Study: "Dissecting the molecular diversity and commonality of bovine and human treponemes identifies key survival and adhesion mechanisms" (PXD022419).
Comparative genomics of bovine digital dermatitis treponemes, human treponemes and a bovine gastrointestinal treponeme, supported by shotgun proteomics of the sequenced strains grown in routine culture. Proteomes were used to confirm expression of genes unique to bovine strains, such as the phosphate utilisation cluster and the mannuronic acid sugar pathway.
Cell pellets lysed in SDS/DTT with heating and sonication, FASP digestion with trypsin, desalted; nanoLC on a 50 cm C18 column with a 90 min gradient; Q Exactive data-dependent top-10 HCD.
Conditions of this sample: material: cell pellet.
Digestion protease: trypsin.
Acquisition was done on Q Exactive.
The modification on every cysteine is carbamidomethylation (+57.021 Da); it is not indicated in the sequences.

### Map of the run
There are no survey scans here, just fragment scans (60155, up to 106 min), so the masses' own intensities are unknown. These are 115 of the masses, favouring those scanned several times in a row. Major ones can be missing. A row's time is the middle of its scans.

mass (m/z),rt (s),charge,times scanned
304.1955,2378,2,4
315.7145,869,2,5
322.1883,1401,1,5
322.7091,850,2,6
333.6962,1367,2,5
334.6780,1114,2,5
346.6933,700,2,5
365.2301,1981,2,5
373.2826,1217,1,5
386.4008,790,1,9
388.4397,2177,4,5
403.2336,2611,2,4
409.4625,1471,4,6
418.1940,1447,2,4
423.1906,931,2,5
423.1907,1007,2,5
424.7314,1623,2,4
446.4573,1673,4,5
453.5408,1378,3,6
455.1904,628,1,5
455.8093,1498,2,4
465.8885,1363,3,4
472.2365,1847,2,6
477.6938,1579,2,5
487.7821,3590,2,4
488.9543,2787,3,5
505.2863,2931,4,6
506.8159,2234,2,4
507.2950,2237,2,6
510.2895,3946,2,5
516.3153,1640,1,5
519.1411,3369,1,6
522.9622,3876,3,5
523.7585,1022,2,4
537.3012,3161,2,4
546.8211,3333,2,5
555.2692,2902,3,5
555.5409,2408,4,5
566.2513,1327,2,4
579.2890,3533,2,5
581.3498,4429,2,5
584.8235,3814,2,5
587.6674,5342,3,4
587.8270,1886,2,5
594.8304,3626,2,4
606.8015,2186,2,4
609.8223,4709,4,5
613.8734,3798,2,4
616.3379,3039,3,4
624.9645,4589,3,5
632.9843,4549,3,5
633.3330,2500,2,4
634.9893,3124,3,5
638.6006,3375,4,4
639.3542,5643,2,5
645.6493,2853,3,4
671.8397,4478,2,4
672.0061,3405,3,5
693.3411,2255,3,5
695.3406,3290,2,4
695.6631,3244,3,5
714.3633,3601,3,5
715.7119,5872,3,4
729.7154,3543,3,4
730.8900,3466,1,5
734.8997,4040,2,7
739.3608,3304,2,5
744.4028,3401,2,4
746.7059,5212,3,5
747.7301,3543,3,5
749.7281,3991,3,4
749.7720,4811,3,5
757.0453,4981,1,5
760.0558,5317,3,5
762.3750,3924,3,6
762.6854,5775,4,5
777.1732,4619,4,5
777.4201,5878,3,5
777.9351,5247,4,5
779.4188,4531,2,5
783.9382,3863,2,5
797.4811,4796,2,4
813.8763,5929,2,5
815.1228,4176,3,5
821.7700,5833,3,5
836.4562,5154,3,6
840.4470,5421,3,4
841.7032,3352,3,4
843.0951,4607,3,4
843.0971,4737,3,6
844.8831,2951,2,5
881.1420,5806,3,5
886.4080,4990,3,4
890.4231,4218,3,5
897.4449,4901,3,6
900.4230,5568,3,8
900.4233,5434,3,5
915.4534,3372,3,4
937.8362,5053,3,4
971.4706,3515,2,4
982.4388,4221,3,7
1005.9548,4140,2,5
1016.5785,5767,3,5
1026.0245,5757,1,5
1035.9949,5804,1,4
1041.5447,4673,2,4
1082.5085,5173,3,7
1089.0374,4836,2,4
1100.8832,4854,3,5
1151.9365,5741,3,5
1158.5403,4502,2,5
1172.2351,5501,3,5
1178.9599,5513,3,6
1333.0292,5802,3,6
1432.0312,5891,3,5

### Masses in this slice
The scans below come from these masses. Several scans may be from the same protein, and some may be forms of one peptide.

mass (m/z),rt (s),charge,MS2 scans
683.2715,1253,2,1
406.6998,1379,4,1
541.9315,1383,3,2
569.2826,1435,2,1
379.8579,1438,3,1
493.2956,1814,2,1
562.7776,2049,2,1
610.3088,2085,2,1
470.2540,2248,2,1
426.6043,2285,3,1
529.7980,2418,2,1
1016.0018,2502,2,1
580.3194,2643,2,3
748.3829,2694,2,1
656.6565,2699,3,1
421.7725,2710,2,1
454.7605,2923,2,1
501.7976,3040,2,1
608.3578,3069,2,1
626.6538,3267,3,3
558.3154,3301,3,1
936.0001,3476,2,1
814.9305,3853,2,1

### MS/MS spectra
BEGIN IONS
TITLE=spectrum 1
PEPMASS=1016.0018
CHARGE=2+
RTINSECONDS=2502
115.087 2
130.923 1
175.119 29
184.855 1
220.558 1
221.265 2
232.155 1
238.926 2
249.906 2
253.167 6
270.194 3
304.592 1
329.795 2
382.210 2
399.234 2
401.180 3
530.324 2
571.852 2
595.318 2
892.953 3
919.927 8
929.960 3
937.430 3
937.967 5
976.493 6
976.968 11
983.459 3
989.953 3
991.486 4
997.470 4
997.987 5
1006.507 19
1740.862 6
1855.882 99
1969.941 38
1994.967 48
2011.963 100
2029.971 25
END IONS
Ranked matches: unknown

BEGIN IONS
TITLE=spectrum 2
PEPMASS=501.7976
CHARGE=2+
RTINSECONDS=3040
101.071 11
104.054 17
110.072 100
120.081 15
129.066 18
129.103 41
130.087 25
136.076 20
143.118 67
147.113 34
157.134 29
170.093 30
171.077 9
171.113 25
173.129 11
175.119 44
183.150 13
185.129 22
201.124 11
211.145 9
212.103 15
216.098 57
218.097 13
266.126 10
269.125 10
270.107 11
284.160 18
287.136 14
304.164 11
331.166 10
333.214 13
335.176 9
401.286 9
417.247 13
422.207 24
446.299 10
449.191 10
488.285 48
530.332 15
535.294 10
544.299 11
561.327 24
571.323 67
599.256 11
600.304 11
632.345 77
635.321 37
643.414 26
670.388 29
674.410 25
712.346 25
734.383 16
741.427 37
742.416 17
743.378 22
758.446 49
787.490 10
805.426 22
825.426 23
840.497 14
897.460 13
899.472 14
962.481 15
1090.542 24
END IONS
Ranked matches:
1. TNILDISVK [0.99]
Fragment ions: 129.103 = y_1-H2O | 130.087 = y_1-NH3 | 147.113 = y_1 | 216.098 = b_2 | 333.214 = y_3 | 446.299 = y_4 | 544.299 = y_5-NH3 | 561.327 = y_5 | 674.410 = y_6 | 787.490 = y_7
Apparently also in the isolation window: IAESAGAVAVM(ox)ALER/3 at m/z 501.93, with 175.119 = y_1 | 185.129 = b_2 | 304.164 = y_2 | 417.247 = y_3 | 488.285 = y_4 | 600.304 = b_7 | 635.321 = y_5 | 805.426 = y_7

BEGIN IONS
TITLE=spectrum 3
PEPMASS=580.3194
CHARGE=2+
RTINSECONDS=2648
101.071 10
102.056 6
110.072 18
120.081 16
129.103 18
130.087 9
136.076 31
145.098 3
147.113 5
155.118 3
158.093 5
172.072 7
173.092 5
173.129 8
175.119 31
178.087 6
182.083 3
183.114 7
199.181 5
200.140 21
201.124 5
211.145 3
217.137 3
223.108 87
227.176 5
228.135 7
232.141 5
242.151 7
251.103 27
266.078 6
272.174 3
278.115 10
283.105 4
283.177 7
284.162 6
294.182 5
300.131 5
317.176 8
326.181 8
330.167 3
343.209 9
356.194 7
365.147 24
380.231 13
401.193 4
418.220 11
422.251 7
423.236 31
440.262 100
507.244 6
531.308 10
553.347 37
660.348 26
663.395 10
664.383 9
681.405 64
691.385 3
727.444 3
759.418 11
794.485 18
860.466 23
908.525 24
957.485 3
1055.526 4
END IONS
Ranked matches: unknown
Several fragments fit a peptide of similar m/z: NGQTVELWGR/2 at m/z 580.30, with 172.072 = b_2 | 175.119 = y_1 | 232.141 = y_2 | 300.131 = b_3 | 418.220 = y_3 | 531.308 = y_4 | 660.348 = y_5 | 759.418 = y_6 | 860.466 = y_7

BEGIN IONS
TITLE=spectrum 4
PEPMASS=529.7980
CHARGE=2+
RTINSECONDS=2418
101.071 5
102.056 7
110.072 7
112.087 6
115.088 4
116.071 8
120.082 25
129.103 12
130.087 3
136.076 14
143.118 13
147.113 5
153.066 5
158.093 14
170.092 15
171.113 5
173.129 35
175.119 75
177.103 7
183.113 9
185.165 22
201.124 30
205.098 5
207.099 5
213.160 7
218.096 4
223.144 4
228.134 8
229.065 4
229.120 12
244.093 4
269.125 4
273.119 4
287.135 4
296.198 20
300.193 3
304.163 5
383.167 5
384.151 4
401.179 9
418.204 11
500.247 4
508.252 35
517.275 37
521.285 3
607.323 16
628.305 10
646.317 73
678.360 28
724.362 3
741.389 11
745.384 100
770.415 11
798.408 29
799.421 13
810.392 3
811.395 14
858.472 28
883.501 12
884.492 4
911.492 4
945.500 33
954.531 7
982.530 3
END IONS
Ranked matches:
1. LSIVEVQDR [0.99]
Fragment ions: 101.071 = Q immonium | 102.056 = E immonium | 112.087 = R-NH3 immonium | 158.093 = y_1-NH3 | 173.129 = a_2 | 175.119 = y_1 | 183.113 = b_2-H2O | 201.124 = b_2 | 228.134 = int VQ | 229.120 = int VE | 244.093 = int QD | 273.119 = y_2-NH3 | 296.198 = b_3-H2O | 300.193 = int SIV | 401.179 = y_3-NH3 | 418.204 = y_3 | 500.247 = y_4-NH3 | 517.275 = y_4 | 521.285 = precursor-NH3²⁺ | 628.305 = y_5-H2O | 646.317 = y_5 | 745.384 = y_6 | 858.472 = y_7 | 945.500 = y_8
Apparently also in the isolation window: VIRNEEGIAVGFER/3 at m/z 530.29, with 213.160 = b_2 | 304.163 = y_2 | 508.252 = y_4 | 607.323 = y_5 | 678.360 = y_6 | 741.389 = b_6 | 798.408 = b_7 | 911.492 = b_8 | 982.530 = b_9

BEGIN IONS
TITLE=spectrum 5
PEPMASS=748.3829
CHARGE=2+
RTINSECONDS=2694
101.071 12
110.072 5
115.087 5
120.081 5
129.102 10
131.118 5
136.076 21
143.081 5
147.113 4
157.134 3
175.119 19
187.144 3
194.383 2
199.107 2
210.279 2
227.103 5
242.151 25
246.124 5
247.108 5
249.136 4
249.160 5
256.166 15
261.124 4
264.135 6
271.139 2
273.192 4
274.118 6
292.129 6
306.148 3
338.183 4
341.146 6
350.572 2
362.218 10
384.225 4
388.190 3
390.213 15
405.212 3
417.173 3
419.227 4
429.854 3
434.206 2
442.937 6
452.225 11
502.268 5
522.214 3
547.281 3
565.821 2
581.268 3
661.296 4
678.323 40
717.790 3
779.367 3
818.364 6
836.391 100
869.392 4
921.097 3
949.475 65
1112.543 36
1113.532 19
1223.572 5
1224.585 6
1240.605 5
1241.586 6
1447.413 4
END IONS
Ranked matches:
1. AAIQYIGTPENYR [0.99]
Fragment ions: 101.071 = Q immonium | 115.087 = a_2 | 136.076 = Y immonium | 143.081 = b_2 | 175.119 = y_1 | 199.107 = int TP | 227.103 = int PE | 242.151 = int IQ | 256.166 = b_3 | 264.135 = int QY-CO | 292.129 = int QY | 338.183 = y_2 | 341.146 = int PEN | 384.225 = b_4 | 405.212 = int IQY | 452.225 = y_3 | 581.268 = y_4 | 661.296 = y_5-NH3 | 678.323 = y_5 | 779.367 = y_6 | 836.391 = y_7 | 949.475 = y_8 | 1112.543 = y_9 | 1223.572 = y_10-NH3 | 1224.585 = y_10-NH3 13C | 1240.605 = y_10

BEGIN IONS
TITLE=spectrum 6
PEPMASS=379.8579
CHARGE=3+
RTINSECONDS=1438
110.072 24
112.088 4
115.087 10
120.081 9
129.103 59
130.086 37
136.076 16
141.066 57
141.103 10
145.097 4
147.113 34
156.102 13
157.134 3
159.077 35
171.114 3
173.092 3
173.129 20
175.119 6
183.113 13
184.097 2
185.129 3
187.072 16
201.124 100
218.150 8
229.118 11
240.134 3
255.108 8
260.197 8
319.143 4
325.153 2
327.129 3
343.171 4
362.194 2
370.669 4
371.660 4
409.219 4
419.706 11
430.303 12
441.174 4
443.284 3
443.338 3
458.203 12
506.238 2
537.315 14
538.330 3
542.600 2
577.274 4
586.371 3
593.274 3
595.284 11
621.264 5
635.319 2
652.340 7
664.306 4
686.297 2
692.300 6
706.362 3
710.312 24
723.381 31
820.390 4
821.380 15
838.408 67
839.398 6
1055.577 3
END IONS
Ranked matches:
1. ADIDADRYAK [0.98]
Fragment ions: 112.088 = R-NH3 immonium | 129.103 = y_1-H2O | 130.086 = y_1-NH3 | 136.076 = Y immonium | 147.113 = y_1 | 159.077 = a_2 | 187.072 = b_2 | 201.124 = y_2-NH3 | 218.150 = y_2 | 229.118 = int DI | 343.171 = int ADR | 362.194 = y_6²⁺ | 370.669 = b_7-NH3²⁺ | 419.706 = y_7²⁺ | 458.203 = int DADR | 506.238 = int ADRY | 537.315 = y_4 | 635.319 = y_5-NH3 | 652.340 = y_5 | 723.381 = y_6 | 820.390 = y_7-H2O | 821.380 = y_7-NH3 | 838.408 = y_7

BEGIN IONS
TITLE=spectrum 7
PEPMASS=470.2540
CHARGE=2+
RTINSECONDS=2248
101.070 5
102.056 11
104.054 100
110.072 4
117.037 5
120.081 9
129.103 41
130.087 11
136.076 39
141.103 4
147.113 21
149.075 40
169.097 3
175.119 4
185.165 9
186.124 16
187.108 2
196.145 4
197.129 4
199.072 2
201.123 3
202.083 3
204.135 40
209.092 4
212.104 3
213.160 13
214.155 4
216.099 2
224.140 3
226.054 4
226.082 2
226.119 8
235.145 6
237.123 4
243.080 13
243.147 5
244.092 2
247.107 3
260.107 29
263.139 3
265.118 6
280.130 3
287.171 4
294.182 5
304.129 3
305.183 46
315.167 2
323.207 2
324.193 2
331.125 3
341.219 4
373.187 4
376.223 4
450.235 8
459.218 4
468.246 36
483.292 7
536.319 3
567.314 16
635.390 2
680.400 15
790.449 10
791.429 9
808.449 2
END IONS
Ranked matches:
1. MQLVYTGK [0.99]
Fragment ions: 101.070 = Q immonium | 104.054 = M immonium | 129.103 = y_1-H2O | 130.087 = y_1-NH3 | 136.076 = Y immonium | 147.113 = y_1 | 185.165 = int LV-CO | 186.124 = y_2-H2O | 187.108 = y_2-NH3 | 204.135 = y_2 | 213.160 = int LV | 235.145 = int VY-CO | 237.123 = int YT-CO | 243.080 = b_2-NH3 | 247.107 = int YT-H2O | 260.107 = b_2 | 263.139 = int VY | 265.118 = int YT | 287.171 = y_3-H2O | 305.183 = y_3 | 341.219 = int QLV | 373.187 = b_3 | 376.223 = int LVY | 450.235 = y_4-H2O | 468.246 = y_4 | 567.314 = y_5 | 680.400 = y_6 | 790.449 = y_7-H2O | 791.429 = y_7-NH3

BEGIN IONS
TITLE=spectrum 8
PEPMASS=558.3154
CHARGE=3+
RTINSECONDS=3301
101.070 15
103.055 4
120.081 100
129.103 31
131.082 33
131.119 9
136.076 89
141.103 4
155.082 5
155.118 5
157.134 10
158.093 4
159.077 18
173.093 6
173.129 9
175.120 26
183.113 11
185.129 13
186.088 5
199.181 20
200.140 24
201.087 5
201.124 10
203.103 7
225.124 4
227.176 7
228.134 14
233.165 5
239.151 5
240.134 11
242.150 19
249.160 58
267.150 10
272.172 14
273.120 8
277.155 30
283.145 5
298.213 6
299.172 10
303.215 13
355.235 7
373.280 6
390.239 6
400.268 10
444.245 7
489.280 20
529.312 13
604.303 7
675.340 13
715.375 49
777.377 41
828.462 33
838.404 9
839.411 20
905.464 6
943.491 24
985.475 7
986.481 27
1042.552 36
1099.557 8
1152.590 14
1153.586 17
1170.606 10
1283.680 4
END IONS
Ranked matches:
1. LYILQVDIGEEKPR [0.90]
2. LYILQVDLGEEKPR [0.10]
Leucine and isoleucine cannot be told apart here.
Fragment ions (first sequence): 101.070 = Q immonium | 136.076 = Y immonium | 158.093 = y_1-NH3 | 175.120 = y_1 | 199.181 = int IL-CO | 200.140 = int QV-CO | 227.176 = int IL | 228.134 = int QV | 242.150 = int LQ | 249.160 = a_2 | 272.172 = y_2 | 277.155 = b_2 | 355.235 = int ILQ | 390.239 = b_3 | 400.268 = y_3 | 529.312 = y_4 | 715.375 = y_6 | 828.462 = y_7 | 943.491 = y_8 | 1042.552 = y_9 | 1153.586 = y_10-NH3 | 1170.606 = y_10

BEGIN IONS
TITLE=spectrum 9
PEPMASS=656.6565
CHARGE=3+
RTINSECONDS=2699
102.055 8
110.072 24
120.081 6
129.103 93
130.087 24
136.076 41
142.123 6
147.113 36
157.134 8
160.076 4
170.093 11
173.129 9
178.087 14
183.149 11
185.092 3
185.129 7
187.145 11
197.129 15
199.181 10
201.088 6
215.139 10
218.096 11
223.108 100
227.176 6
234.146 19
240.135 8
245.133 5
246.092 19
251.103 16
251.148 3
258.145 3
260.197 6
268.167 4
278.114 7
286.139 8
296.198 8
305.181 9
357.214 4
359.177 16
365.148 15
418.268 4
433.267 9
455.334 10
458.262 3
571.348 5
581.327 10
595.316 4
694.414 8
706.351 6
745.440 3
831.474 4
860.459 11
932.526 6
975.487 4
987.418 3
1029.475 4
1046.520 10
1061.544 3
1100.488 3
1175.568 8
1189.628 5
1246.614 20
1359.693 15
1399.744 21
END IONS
Ranked matches:
1. SYNMLIAEADDRNTNIK [0.99]
Fragment ions: 102.055 = E immonium | 129.103 = y_1-H2O | 130.087 = y_1-NH3 | 136.076 = Y immonium | 147.113 = y_1 | 223.108 = a_2 | 251.103 = b_2 | 260.197 = y_2 | 357.214 = y_3-NH3 | 359.177 = int NML | 365.148 = b_3 | 458.262 = y_4-NH3 | 745.440 = y_6 | 860.459 = y_7 | 975.487 = y_8 | 1046.520 = y_9 | 1175.568 = y_10 | 1246.614 = y_11 | 1359.693 = y_12
Apparently also in the isolation window: ITVKEPLGAETHLYLASK/3 at m/z 657.37, with 215.139 = b_2 | 234.146 = y_2 | 305.181 = y_3 | 418.268 = y_4 | 571.348 = b_5 | 581.327 = y_5 | 694.414 = y_6 | 831.474 = y_7 | 932.526 = y_8 | 1189.628 = y_11

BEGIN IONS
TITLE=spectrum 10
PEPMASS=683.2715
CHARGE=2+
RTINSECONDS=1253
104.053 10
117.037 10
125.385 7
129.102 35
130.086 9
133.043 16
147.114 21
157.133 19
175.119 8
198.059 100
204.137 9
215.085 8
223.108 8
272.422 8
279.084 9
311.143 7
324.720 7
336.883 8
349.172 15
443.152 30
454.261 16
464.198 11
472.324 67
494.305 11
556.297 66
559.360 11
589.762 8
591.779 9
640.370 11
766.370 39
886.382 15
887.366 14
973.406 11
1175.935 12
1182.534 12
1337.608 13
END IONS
Ranked matches:
1. M(ox)MNSATSYDSDK [0.60]
2. MM(ox)NSATSYDSDK [0.25]
Same sequence; the site is what is uncertain.
Fragment ions (first sequence): 104.053 = M immonium | 129.102 = y_1-H2O | 130.086 = y_1-NH3 | 147.114 = y_1 | 215.085 = b_2-CH4SO | 279.084 = b_2 | 349.172 = y_3 | 464.198 = y_4 | 886.382 = y_8 | 973.406 = y_9

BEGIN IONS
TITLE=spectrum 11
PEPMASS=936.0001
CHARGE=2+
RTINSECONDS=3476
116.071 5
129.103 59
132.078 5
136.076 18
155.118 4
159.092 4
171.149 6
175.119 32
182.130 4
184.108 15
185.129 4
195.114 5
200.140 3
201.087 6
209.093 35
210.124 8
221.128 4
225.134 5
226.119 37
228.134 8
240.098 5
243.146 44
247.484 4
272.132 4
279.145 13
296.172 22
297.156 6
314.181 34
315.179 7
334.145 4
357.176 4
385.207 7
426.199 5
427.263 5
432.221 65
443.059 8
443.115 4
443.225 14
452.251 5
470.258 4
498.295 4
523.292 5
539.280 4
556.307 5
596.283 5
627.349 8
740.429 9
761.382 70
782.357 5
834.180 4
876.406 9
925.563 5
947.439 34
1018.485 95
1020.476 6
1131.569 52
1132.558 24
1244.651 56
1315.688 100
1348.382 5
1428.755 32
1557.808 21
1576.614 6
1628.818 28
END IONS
Ranked matches:
1. NKAEIALLAADLTDQER [0.99]
Fragment ions: 175.119 = y_1 | 185.129 = int IA | 200.140 = int KA | 201.087 = int AE | 225.134 = b_2-H2O | 226.119 = b_2-NH3 | 243.146 = b_2 | 296.172 = b_3-H2O | 297.156 = b_3-NH3 | 314.181 = b_3 | 385.207 = int AEIA | 426.199 = b_4-NH3 | 427.263 = b_8²⁺ | 432.221 = y_3 | 443.225 = b_4 | 498.295 = b_10²⁺ | 539.280 = b_5-NH3 | 556.307 = b_5 | 627.349 = b_6 | 740.429 = b_7 | 761.382 = y_6 | 876.406 = y_7 | 947.439 = y_8 | 1018.485 = y_9 | 1131.569 = y_10 | 1244.651 = y_11 | 1315.688 = y_12 | 1428.755 = y_13 | 1557.808 = y_14 | 1628.818 = y_15

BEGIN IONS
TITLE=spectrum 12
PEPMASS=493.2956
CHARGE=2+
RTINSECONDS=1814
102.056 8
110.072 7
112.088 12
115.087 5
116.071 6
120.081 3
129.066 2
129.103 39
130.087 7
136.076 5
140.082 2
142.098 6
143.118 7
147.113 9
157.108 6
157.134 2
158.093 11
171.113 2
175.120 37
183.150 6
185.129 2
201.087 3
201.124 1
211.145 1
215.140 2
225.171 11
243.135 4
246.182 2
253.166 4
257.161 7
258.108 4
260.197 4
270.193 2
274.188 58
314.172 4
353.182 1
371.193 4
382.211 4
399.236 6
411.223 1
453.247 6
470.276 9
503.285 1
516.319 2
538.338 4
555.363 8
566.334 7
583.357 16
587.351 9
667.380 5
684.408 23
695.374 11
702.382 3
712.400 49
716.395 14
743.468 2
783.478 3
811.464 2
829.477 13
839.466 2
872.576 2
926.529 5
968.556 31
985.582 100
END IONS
Ranked matches:
1. RLEALEVR [0.99]
Fragment ions: 102.056 = E immonium | 112.088 = R-NH3 immonium | 157.108 = y_1-H2O | 157.134 = int AL-CO | 158.093 = y_1-NH3 | 175.120 = y_1 | 185.129 = int AL | 201.087 = int EA | 215.140 = int LE-CO | 243.135 = int LE | 253.166 = b_2-NH3 | 257.161 = y_2-NH3 | 270.193 = b_2 | 274.188 = y_2 | 314.172 = int LEA | 382.211 = b_3-NH3 | 399.236 = b_3 | 453.247 = b_4-NH3 | 470.276 = b_4 | 516.319 = y_4 | 555.363 = a_5 | 566.334 = b_5-NH3 | 583.357 = b_5 | 587.351 = y_5 | 684.408 = a_6 | 695.374 = b_6-NH3 | 712.400 = b_6 | 716.395 = y_6 | 783.478 = a_7 | 811.464 = b_7 | 829.477 = y_7 | 985.582 = precursor

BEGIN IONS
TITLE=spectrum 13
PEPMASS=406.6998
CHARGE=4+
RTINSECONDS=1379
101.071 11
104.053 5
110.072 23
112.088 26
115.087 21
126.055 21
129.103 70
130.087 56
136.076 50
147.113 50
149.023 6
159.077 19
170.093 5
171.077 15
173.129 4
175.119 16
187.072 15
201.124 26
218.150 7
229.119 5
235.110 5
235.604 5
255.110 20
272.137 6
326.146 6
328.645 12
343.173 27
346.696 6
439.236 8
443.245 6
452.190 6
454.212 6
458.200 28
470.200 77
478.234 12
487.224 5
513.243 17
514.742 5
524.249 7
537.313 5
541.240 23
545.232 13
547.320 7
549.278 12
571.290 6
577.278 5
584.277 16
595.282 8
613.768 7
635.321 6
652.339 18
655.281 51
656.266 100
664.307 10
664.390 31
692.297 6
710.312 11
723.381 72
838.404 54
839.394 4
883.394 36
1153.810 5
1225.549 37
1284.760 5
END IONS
Compared with scan 6, the neutral mass is about 486.22 Da heavier. Shared peaks include that scan's y_1, y_2, y_4, y_5, y_6 and y_7.
Ranked matches:
1. QSDRADIDADRYAK [0.99]
Fragment ions: 101.071 = a_1 | 112.088 = R-NH3 immonium | 129.103 = y_1-H2O | 130.087 = y_1-NH3 | 136.076 = Y immonium | 147.113 = y_1 | 159.077 = int AD-CO | 187.072 = int AD | 201.124 = y_2-NH3 | 218.150 = y_2 | 229.119 = int DI | 235.110 = b_4-H2O²⁺ | 235.604 = b_4-NH3²⁺ | 272.137 = int DR | 343.173 = int DRA | 458.200 = int DRAD | 470.200 = b_4-NH3 | 487.224 = b_4 | 537.313 = y_4 | 541.240 = b_5-NH3 | 613.768 = b_11-NH3²⁺ | 635.321 = y_5-NH3 | 652.339 = y_5 | 655.281 = b_6-H2O | 656.266 = b_6-NH3 | 723.381 = y_6 | 838.404 = y_7 | 883.394 = b_8-H2O | 1225.549 = b_11-H2O

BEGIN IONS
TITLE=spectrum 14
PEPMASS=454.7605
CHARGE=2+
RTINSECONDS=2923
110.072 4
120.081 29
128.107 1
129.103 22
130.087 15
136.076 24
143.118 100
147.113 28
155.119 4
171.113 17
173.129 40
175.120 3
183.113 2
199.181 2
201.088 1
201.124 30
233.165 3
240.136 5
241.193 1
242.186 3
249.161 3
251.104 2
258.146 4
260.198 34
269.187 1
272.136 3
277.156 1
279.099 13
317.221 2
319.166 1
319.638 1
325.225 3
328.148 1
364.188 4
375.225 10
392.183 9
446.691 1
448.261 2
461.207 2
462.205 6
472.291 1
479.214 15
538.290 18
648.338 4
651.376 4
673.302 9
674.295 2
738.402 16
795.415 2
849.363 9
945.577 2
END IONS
Ranked matches:
1. GLSLYDIK [0.99]
Fragment ions: 129.103 = y_1-H2O | 130.087 = y_1-NH3 | 136.076 = Y immonium | 143.118 = a_2 | 147.113 = y_1 | 171.113 = b_2 | 173.129 = int LS-CO | 183.113 = int LS-H2O | 201.124 = int LS | 240.136 = b_3-H2O | 242.186 = y_2-H2O | 249.161 = int LY-CO | 251.104 = int YD-CO | 258.146 = b_3 | 260.198 = y_2 | 277.156 = int LY | 279.099 = int YD | 364.188 = int SLY | 375.225 = y_3 | 392.183 = int LYD | 479.214 = int SLYD | 538.290 = y_4 | 651.376 = y_5 | 738.402 = y_6
Apparently also in the isolation window: LFAEMGLK/2 at m/z 454.75, with 317.221 = y_3 | 448.261 = y_4 | 648.338 = y_6 | 795.415 = y_7

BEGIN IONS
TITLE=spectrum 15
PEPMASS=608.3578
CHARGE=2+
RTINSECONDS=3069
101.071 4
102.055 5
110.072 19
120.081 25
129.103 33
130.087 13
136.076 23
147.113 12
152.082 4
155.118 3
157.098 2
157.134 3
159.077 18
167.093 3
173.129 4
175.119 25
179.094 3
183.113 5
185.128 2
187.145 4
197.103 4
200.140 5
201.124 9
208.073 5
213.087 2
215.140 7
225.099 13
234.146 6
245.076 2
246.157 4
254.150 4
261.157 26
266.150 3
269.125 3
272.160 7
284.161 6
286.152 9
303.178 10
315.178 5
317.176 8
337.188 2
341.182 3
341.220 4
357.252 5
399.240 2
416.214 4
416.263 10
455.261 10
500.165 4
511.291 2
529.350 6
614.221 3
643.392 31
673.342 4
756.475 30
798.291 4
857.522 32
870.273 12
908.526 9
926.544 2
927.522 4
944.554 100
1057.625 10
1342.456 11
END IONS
Ranked matches:
1. SAISTLNLIQR [0.99]
Fragment ions: 101.071 = Q immonium | 157.134 = int AI-CO | 159.077 = b_2 | 173.129 = int IS-CO | 175.119 = y_1 | 183.113 = int IS-H2O | 185.128 = int AI | 187.145 = int TL-CO | 201.124 = int IS | 215.140 = int TL | 254.150 = b_3-H2O | 272.160 = b_3 | 286.152 = y_2-NH3 | 303.178 = y_2 | 341.182 = b_4-H2O | 341.220 = int LNL | 399.240 = y_3-NH3 | 416.214 = int STLN | 416.263 = y_3 | 529.350 = y_4 | 643.392 = y_5 | 756.475 = y_6 | 857.522 = y_7 | 926.544 = y_8-H2O | 927.522 = y_8-NH3 | 944.554 = y_8

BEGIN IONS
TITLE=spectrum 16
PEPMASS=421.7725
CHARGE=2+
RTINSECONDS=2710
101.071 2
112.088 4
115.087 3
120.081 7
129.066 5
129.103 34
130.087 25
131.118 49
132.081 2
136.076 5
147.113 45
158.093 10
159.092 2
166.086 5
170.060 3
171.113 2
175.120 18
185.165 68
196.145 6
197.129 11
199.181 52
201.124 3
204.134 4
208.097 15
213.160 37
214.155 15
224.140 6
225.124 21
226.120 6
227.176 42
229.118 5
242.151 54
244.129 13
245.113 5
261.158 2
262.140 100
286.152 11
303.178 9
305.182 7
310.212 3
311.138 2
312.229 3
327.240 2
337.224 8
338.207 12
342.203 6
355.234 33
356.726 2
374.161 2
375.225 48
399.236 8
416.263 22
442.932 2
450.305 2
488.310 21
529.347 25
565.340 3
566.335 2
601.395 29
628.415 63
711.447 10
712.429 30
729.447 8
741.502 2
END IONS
Ranked matches:
1. IQLLIDK [0.99]
Fragment ions: 101.071 = Q immonium | 129.103 = y_1-H2O | 130.087 = y_1-NH3 | 147.113 = y_1 | 199.181 = int LL-CO | 201.124 = int ID-CO | 214.155 = a_2 | 224.140 = b_2-H2O | 225.124 = b_2-NH3 | 227.176 = int LL | 229.118 = int ID | 242.151 = b_2 | 244.129 = y_2-H2O | 245.113 = y_2-NH3 | 262.140 = y_2 | 327.240 = a_3 | 337.224 = b_3-H2O | 338.207 = b_3-NH3 | 342.203 = int LID | 355.234 = b_3 | 375.225 = y_3 | 450.305 = b_4-H2O | 488.310 = y_4 | 601.395 = y_5 | 711.447 = y_6-H2O | 712.429 = y_6-NH3 | 729.447 = y_6
Apparently also in the isolation window: VIVILGAR/2 at m/z 420.79, with 175.120 = y_1 | 213.160 = b_2 | 303.178 = y_3 | 312.229 = b_3 | 416.263 = y_4 | 529.347 = y_5 | 628.415 = y_6 | 741.502 = y_7

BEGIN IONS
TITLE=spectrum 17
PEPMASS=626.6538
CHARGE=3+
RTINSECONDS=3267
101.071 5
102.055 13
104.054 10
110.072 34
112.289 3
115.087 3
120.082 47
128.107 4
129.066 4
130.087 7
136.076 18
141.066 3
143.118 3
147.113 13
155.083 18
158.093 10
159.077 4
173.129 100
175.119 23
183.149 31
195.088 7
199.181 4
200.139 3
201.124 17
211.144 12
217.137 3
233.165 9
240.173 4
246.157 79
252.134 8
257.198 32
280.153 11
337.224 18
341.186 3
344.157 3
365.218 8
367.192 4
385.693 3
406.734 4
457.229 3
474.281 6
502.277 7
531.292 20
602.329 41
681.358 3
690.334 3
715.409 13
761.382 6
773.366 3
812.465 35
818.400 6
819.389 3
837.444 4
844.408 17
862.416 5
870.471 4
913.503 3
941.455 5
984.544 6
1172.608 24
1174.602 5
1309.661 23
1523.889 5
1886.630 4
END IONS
Ranked matches: not identified

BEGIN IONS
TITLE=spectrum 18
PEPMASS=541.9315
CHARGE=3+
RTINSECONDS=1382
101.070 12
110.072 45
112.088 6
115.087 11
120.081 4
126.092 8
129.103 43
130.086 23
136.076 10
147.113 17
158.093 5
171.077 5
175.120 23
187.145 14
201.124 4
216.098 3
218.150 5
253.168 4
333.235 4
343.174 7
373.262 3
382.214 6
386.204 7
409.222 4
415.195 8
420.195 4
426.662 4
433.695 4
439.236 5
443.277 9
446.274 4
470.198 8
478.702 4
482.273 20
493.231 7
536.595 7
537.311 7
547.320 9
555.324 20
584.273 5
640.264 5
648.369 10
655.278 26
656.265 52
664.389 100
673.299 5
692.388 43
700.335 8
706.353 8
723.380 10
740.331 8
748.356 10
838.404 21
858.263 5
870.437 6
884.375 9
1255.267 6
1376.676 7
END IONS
The same neutral mass as scan 13, at another charge and at about the same time. Shared peaks include that scan's y_1, y_2, y_4, y_6 and y_7.
Ranked matches:
1. QSDRADIDADRYAK [0.99]
Fragment ions: 101.070 = a_1 | 112.088 = R-NH3 immonium | 129.103 = y_1-H2O | 130.086 = y_1-NH3 | 136.076 = Y immonium | 147.113 = y_1 | 201.124 = y_2-NH3 | 216.098 = b_2 | 218.150 = y_2 | 343.174 = int DRA | 470.198 = b_4-NH3 | 537.311 = y_4 | 655.278 = b_6-H2O | 656.265 = b_6-NH3 | 673.299 = b_6 | 706.353 = y_6-NH3 | 723.380 = y_6 | 748.356 = y_13²⁺ | 838.404 = y_7 | 884.375 = b_8-NH3
Apparently also in the isolation window: IRVEGHANTTTGTLR/3 at m/z 542.63, with 175.120 = y_1 | 446.274 = y_4 | 547.320 = y_5 | 555.324 = b_5 | 648.369 = y_6

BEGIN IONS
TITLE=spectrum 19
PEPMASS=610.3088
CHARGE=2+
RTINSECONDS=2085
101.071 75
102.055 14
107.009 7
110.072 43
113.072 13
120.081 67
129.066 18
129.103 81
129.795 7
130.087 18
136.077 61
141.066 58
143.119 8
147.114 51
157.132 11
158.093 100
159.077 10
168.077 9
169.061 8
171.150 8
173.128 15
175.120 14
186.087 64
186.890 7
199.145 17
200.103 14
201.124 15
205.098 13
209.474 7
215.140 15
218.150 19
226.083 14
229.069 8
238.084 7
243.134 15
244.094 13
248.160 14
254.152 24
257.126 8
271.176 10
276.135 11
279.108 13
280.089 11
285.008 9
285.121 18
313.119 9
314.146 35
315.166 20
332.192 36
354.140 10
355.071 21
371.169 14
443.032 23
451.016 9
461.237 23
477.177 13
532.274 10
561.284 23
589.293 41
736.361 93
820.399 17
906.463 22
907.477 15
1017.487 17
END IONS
Ranked matches:
1. NAQGIFGAENAK [0.99]
Fragment ions: 101.071 = Q immonium | 102.055 = E immonium | 120.081 = F immonium | 129.066 = int GA | 129.103 = y_1-H2O | 130.087 = y_1-NH3 | 147.114 = y_1 | 158.093 = a_2 | 168.077 = b_2-H2O | 169.061 = b_2-NH3 | 186.087 = b_2 | 200.103 = int AQ | 201.124 = y_2-NH3 | 205.098 = int FG | 218.150 = y_2 | 226.083 = int EN-H2O | 244.094 = int EN | 257.126 = int AQG | 276.135 = int FGA | 314.146 = b_3 | 315.166 = y_3-NH3 | 332.192 = y_3 | 354.140 = b_4-NH3 | 371.169 = b_4 | 461.237 = y_4 | 532.274 = y_5 | 589.293 = y_6 | 736.361 = y_7 | 906.463 = y_9

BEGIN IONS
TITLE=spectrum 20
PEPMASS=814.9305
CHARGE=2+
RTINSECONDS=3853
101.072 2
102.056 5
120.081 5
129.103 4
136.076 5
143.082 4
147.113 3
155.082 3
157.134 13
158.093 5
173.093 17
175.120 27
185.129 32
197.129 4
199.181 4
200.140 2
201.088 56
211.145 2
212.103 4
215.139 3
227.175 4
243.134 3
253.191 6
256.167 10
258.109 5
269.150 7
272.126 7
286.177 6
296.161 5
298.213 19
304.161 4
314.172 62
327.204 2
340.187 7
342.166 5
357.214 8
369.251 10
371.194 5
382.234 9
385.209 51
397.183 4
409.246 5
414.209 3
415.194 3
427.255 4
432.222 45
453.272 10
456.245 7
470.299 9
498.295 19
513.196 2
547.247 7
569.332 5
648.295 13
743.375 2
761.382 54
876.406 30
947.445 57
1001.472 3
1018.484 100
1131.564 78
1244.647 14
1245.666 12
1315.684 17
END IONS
Compared with scan 11, the neutral mass is about 242.14 Da lighter. Shared peaks include scan 11's y_3, y_6, y_7, y_8, y_9, y_10, y_11 and y_12. Moved by the same mass: scan 11's b_4 to 201.088 (b_2 here), b_5 to 314.172 (b_3 here), b_6 to 385.209 (b_4 here), b_7 to 498.295 (b_5 here).
Ranked matches:
1. AEIALLAADLTDQER [0.99]
Fragment ions: 101.072 = Q immonium | 102.056 = E immonium | 143.082 = int AA | 157.134 = int IA-CO | 158.093 = y_1-NH3 | 173.093 = a_2 | 175.120 = y_1 | 185.129 = int IA | 197.129 = int LT-H2O | 199.181 = int LL-CO | 201.088 = b_2 | 215.139 = int LT | 227.175 = int LL | 243.134 = int EI | 256.167 = int LAA | 258.109 = int QE | 286.177 = a_3 | 296.161 = b_3-H2O | 298.213 = int IAL | 304.161 = y_2 | 314.172 = b_3 | 357.214 = a_4 | 369.251 = int ALLA | 371.194 = int LAAD | 385.209 = b_4 | 414.209 = y_3-H2O | 415.194 = y_3-NH3 | 427.255 = int EIAL | 432.222 = y_3 | 470.299 = a_5 | 498.295 = b_5 | 547.247 = y_4 | 648.295 = y_5 | 743.375 = y_6-H2O | 761.382 = y_6 | 876.406 = y_7 | 947.445 = y_8 | 1018.484 = y_9 | 1131.564 = y_10 | 1244.647 = y_11 | 1315.684 = y_12

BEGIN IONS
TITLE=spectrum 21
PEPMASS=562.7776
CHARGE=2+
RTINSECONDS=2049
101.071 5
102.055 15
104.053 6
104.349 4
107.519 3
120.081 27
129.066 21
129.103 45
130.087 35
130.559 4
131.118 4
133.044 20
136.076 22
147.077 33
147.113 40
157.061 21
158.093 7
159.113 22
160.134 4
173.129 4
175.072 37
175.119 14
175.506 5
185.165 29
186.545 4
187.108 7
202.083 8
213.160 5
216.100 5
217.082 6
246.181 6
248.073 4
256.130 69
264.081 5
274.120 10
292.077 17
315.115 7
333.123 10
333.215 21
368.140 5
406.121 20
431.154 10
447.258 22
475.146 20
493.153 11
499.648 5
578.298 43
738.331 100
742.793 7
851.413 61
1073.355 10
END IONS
Ranked matches:
1. SSVICMNSVK [0.99]
Fragment ions: 104.053 = M immonium | 129.103 = y_1-H2O | 130.087 = y_1-NH3 | 133.044 = C(cam) immonium | 147.077 = a_2 | 147.113 = y_1 | 157.061 = b_2-H2O | 159.113 = int SV-CO | 175.072 = b_2 | 185.165 = int VI-CO | 187.108 = int SV | 202.083 = int NS | 213.160 = int VI | 246.181 = y_2 | 256.130 = b_3-H2O | 292.077 = int CM | 315.115 = int MNS-H2O | 333.123 = int MNS | 333.215 = y_3 | 406.121 = int CMN | 447.258 = y_4 | 493.153 = int CMNS | 578.298 = y_5 | 738.331 = y_6 | 851.413 = y_7

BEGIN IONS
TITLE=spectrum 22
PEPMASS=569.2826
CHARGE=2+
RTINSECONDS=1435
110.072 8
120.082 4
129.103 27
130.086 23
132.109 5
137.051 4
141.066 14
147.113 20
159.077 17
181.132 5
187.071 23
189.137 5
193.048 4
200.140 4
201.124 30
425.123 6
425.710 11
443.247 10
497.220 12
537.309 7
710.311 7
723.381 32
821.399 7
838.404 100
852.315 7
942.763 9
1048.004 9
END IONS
The same neutral mass as scan 6, in a different charge state and at about the same time. The peaks in common include scan 6's b_2, y_1, y_4, y_6 and y_7.
Ranked matches:
1. ADIDADRYAK [0.98]
Fragment ions: 129.103 = y_1-H2O | 130.086 = y_1-NH3 | 147.113 = y_1 | 159.077 = a_2 | 187.071 = b_2 | 200.140 = y_2-H2O | 201.124 = y_2-NH3 | 537.309 = y_4 | 723.381 = y_6 | 838.404 = y_7

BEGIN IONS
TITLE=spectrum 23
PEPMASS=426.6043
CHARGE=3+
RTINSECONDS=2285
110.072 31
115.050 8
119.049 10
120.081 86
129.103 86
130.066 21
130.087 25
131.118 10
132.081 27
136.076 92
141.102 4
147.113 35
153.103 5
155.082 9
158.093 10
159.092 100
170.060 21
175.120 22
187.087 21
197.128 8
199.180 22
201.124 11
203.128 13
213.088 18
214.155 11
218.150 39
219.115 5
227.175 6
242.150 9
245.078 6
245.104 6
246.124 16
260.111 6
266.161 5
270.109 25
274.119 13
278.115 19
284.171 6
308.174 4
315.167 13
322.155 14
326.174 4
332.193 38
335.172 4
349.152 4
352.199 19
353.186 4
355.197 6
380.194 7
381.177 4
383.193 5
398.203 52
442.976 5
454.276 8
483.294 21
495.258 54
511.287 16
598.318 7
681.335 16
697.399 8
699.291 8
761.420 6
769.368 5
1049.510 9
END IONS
Compared with scan 16, this peptide measures about 435.26 Da heavier. Shared peaks include that scan's b_2 and y_1. Shifted by that mass: that scan's y_2 to 697.399 (y_6 here).
Ranked matches:
1. IQLLIDKGLHK [0.90]
Fragment ions: 110.072 = H immonium | 129.103 = y_1-H2O | 130.087 = y_1-NH3 | 147.113 = y_1 | 214.155 = a_2 | 242.150 = b_2 | 266.161 = y_2-H2O | 284.171 = y_2 | 454.276 = y_4 | 697.399 = y_6
Apparently also in the isolation window: KGPDISWYNAK/3 at m/z 426.89, with 218.150 = y_2 | 332.193 = y_3 | 398.203 = b_4 | 495.258 = y_4 | 511.287 = b_5 | 598.318 = b_6 | 681.335 = y_5

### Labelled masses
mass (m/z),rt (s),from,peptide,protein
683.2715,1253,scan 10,M(ox)MNSATSYDSDK (site uncertain),P13 family porin (A0AAE6M8G7)
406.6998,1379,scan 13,QSDRADIDADRYAK,Flagellar protein FlbB (A0A0B7GTV2)
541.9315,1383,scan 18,QSDRADIDADRYAK,Flagellar protein FlbB (A0A0B7GTV2)
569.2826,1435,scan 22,ADIDADRYAK,Flagellar protein FlbB (A0A0B7GTV2)
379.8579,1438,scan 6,ADIDADRYAK,Flagellar protein FlbB (A0A0B7GTV2)
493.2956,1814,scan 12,RLEALEVR,Flagellar protein FlbB (A0A0B7GTV2)
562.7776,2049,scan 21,SSVICMNSVK,Adhesin domain-containing protein (A0AAE6IWG9)
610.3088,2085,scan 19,NAQGIFGAENAK,Adhesin domain-containing protein (A0AAE6IWG9)
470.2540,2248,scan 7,MQLVYTGK,purC
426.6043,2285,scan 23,IQLLIDKGLHK,P13 family porin (A0AAE6M8G7)
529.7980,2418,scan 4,LSIVEVQDR,Adhesin domain-containing protein (A0AAE6IWG9)
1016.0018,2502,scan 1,unknown,-
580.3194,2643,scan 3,unknown,-
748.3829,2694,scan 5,AAIQYIGTPENYR,Adhesin domain-containing protein (A0AAE6IWG9)
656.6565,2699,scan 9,SYNMLIAEADDRNTNIK,Flagellar protein FlbB (A0A0B7GTV2)
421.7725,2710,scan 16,IQLLIDK,P13 family porin (A0AAE6M8G7)
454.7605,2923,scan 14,GLSLYDIK,purC
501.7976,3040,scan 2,TNILDISVK,Adhesin domain-containing protein (A0AAE6IWG9)
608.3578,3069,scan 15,SAISTLNLIQR,DUF6933 domain-containing protein (A0A0B7H094)
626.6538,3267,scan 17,unknown,-
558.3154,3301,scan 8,LYILQVDIGEEKPR,ygjH
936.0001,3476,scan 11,NKAEIALLAADLTDQER,P13 family porin (A0AAE6M8G7)
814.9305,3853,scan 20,AEIALLAADLTDQER,P13 family porin (A0AAE6M8G7)

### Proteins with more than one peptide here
- Scans 2, 4, 5, 19 and 21: 5 peptides of Adhesin domain-containing protein (FUT82_16380, A0AAE6IWG9, Treponema phagedenis). These scans cover residues 41-49, 75-83, 165-187 and 206-217 of its 239 residues.
- Scans 6, 9, 12, 13, 18 and 22: 4 peptides of Flagellar protein FlbB (FUT82_14760, A0A0B7GTV2, Treponema phagedenis). These scans cover residues 57-78 and 116-132 of its 205 residues.
- Scans 7 and 14: 2 peptides of Phosphoribosylaminoimidazole-succinocarboxamide synthase (purC, A0A0B7GWX3, Treponema phagedenis). These scans cover residues 1-8 and 177-184 of its 228 residues.
- Scans 10, 11, 16, 20 and 23: 5 peptides of P13 family porin (FUT82_05995, A0AAE6M8G7, Treponema phagedenis). These scans cover residues 36-63 and 124-135 of its 212 residues.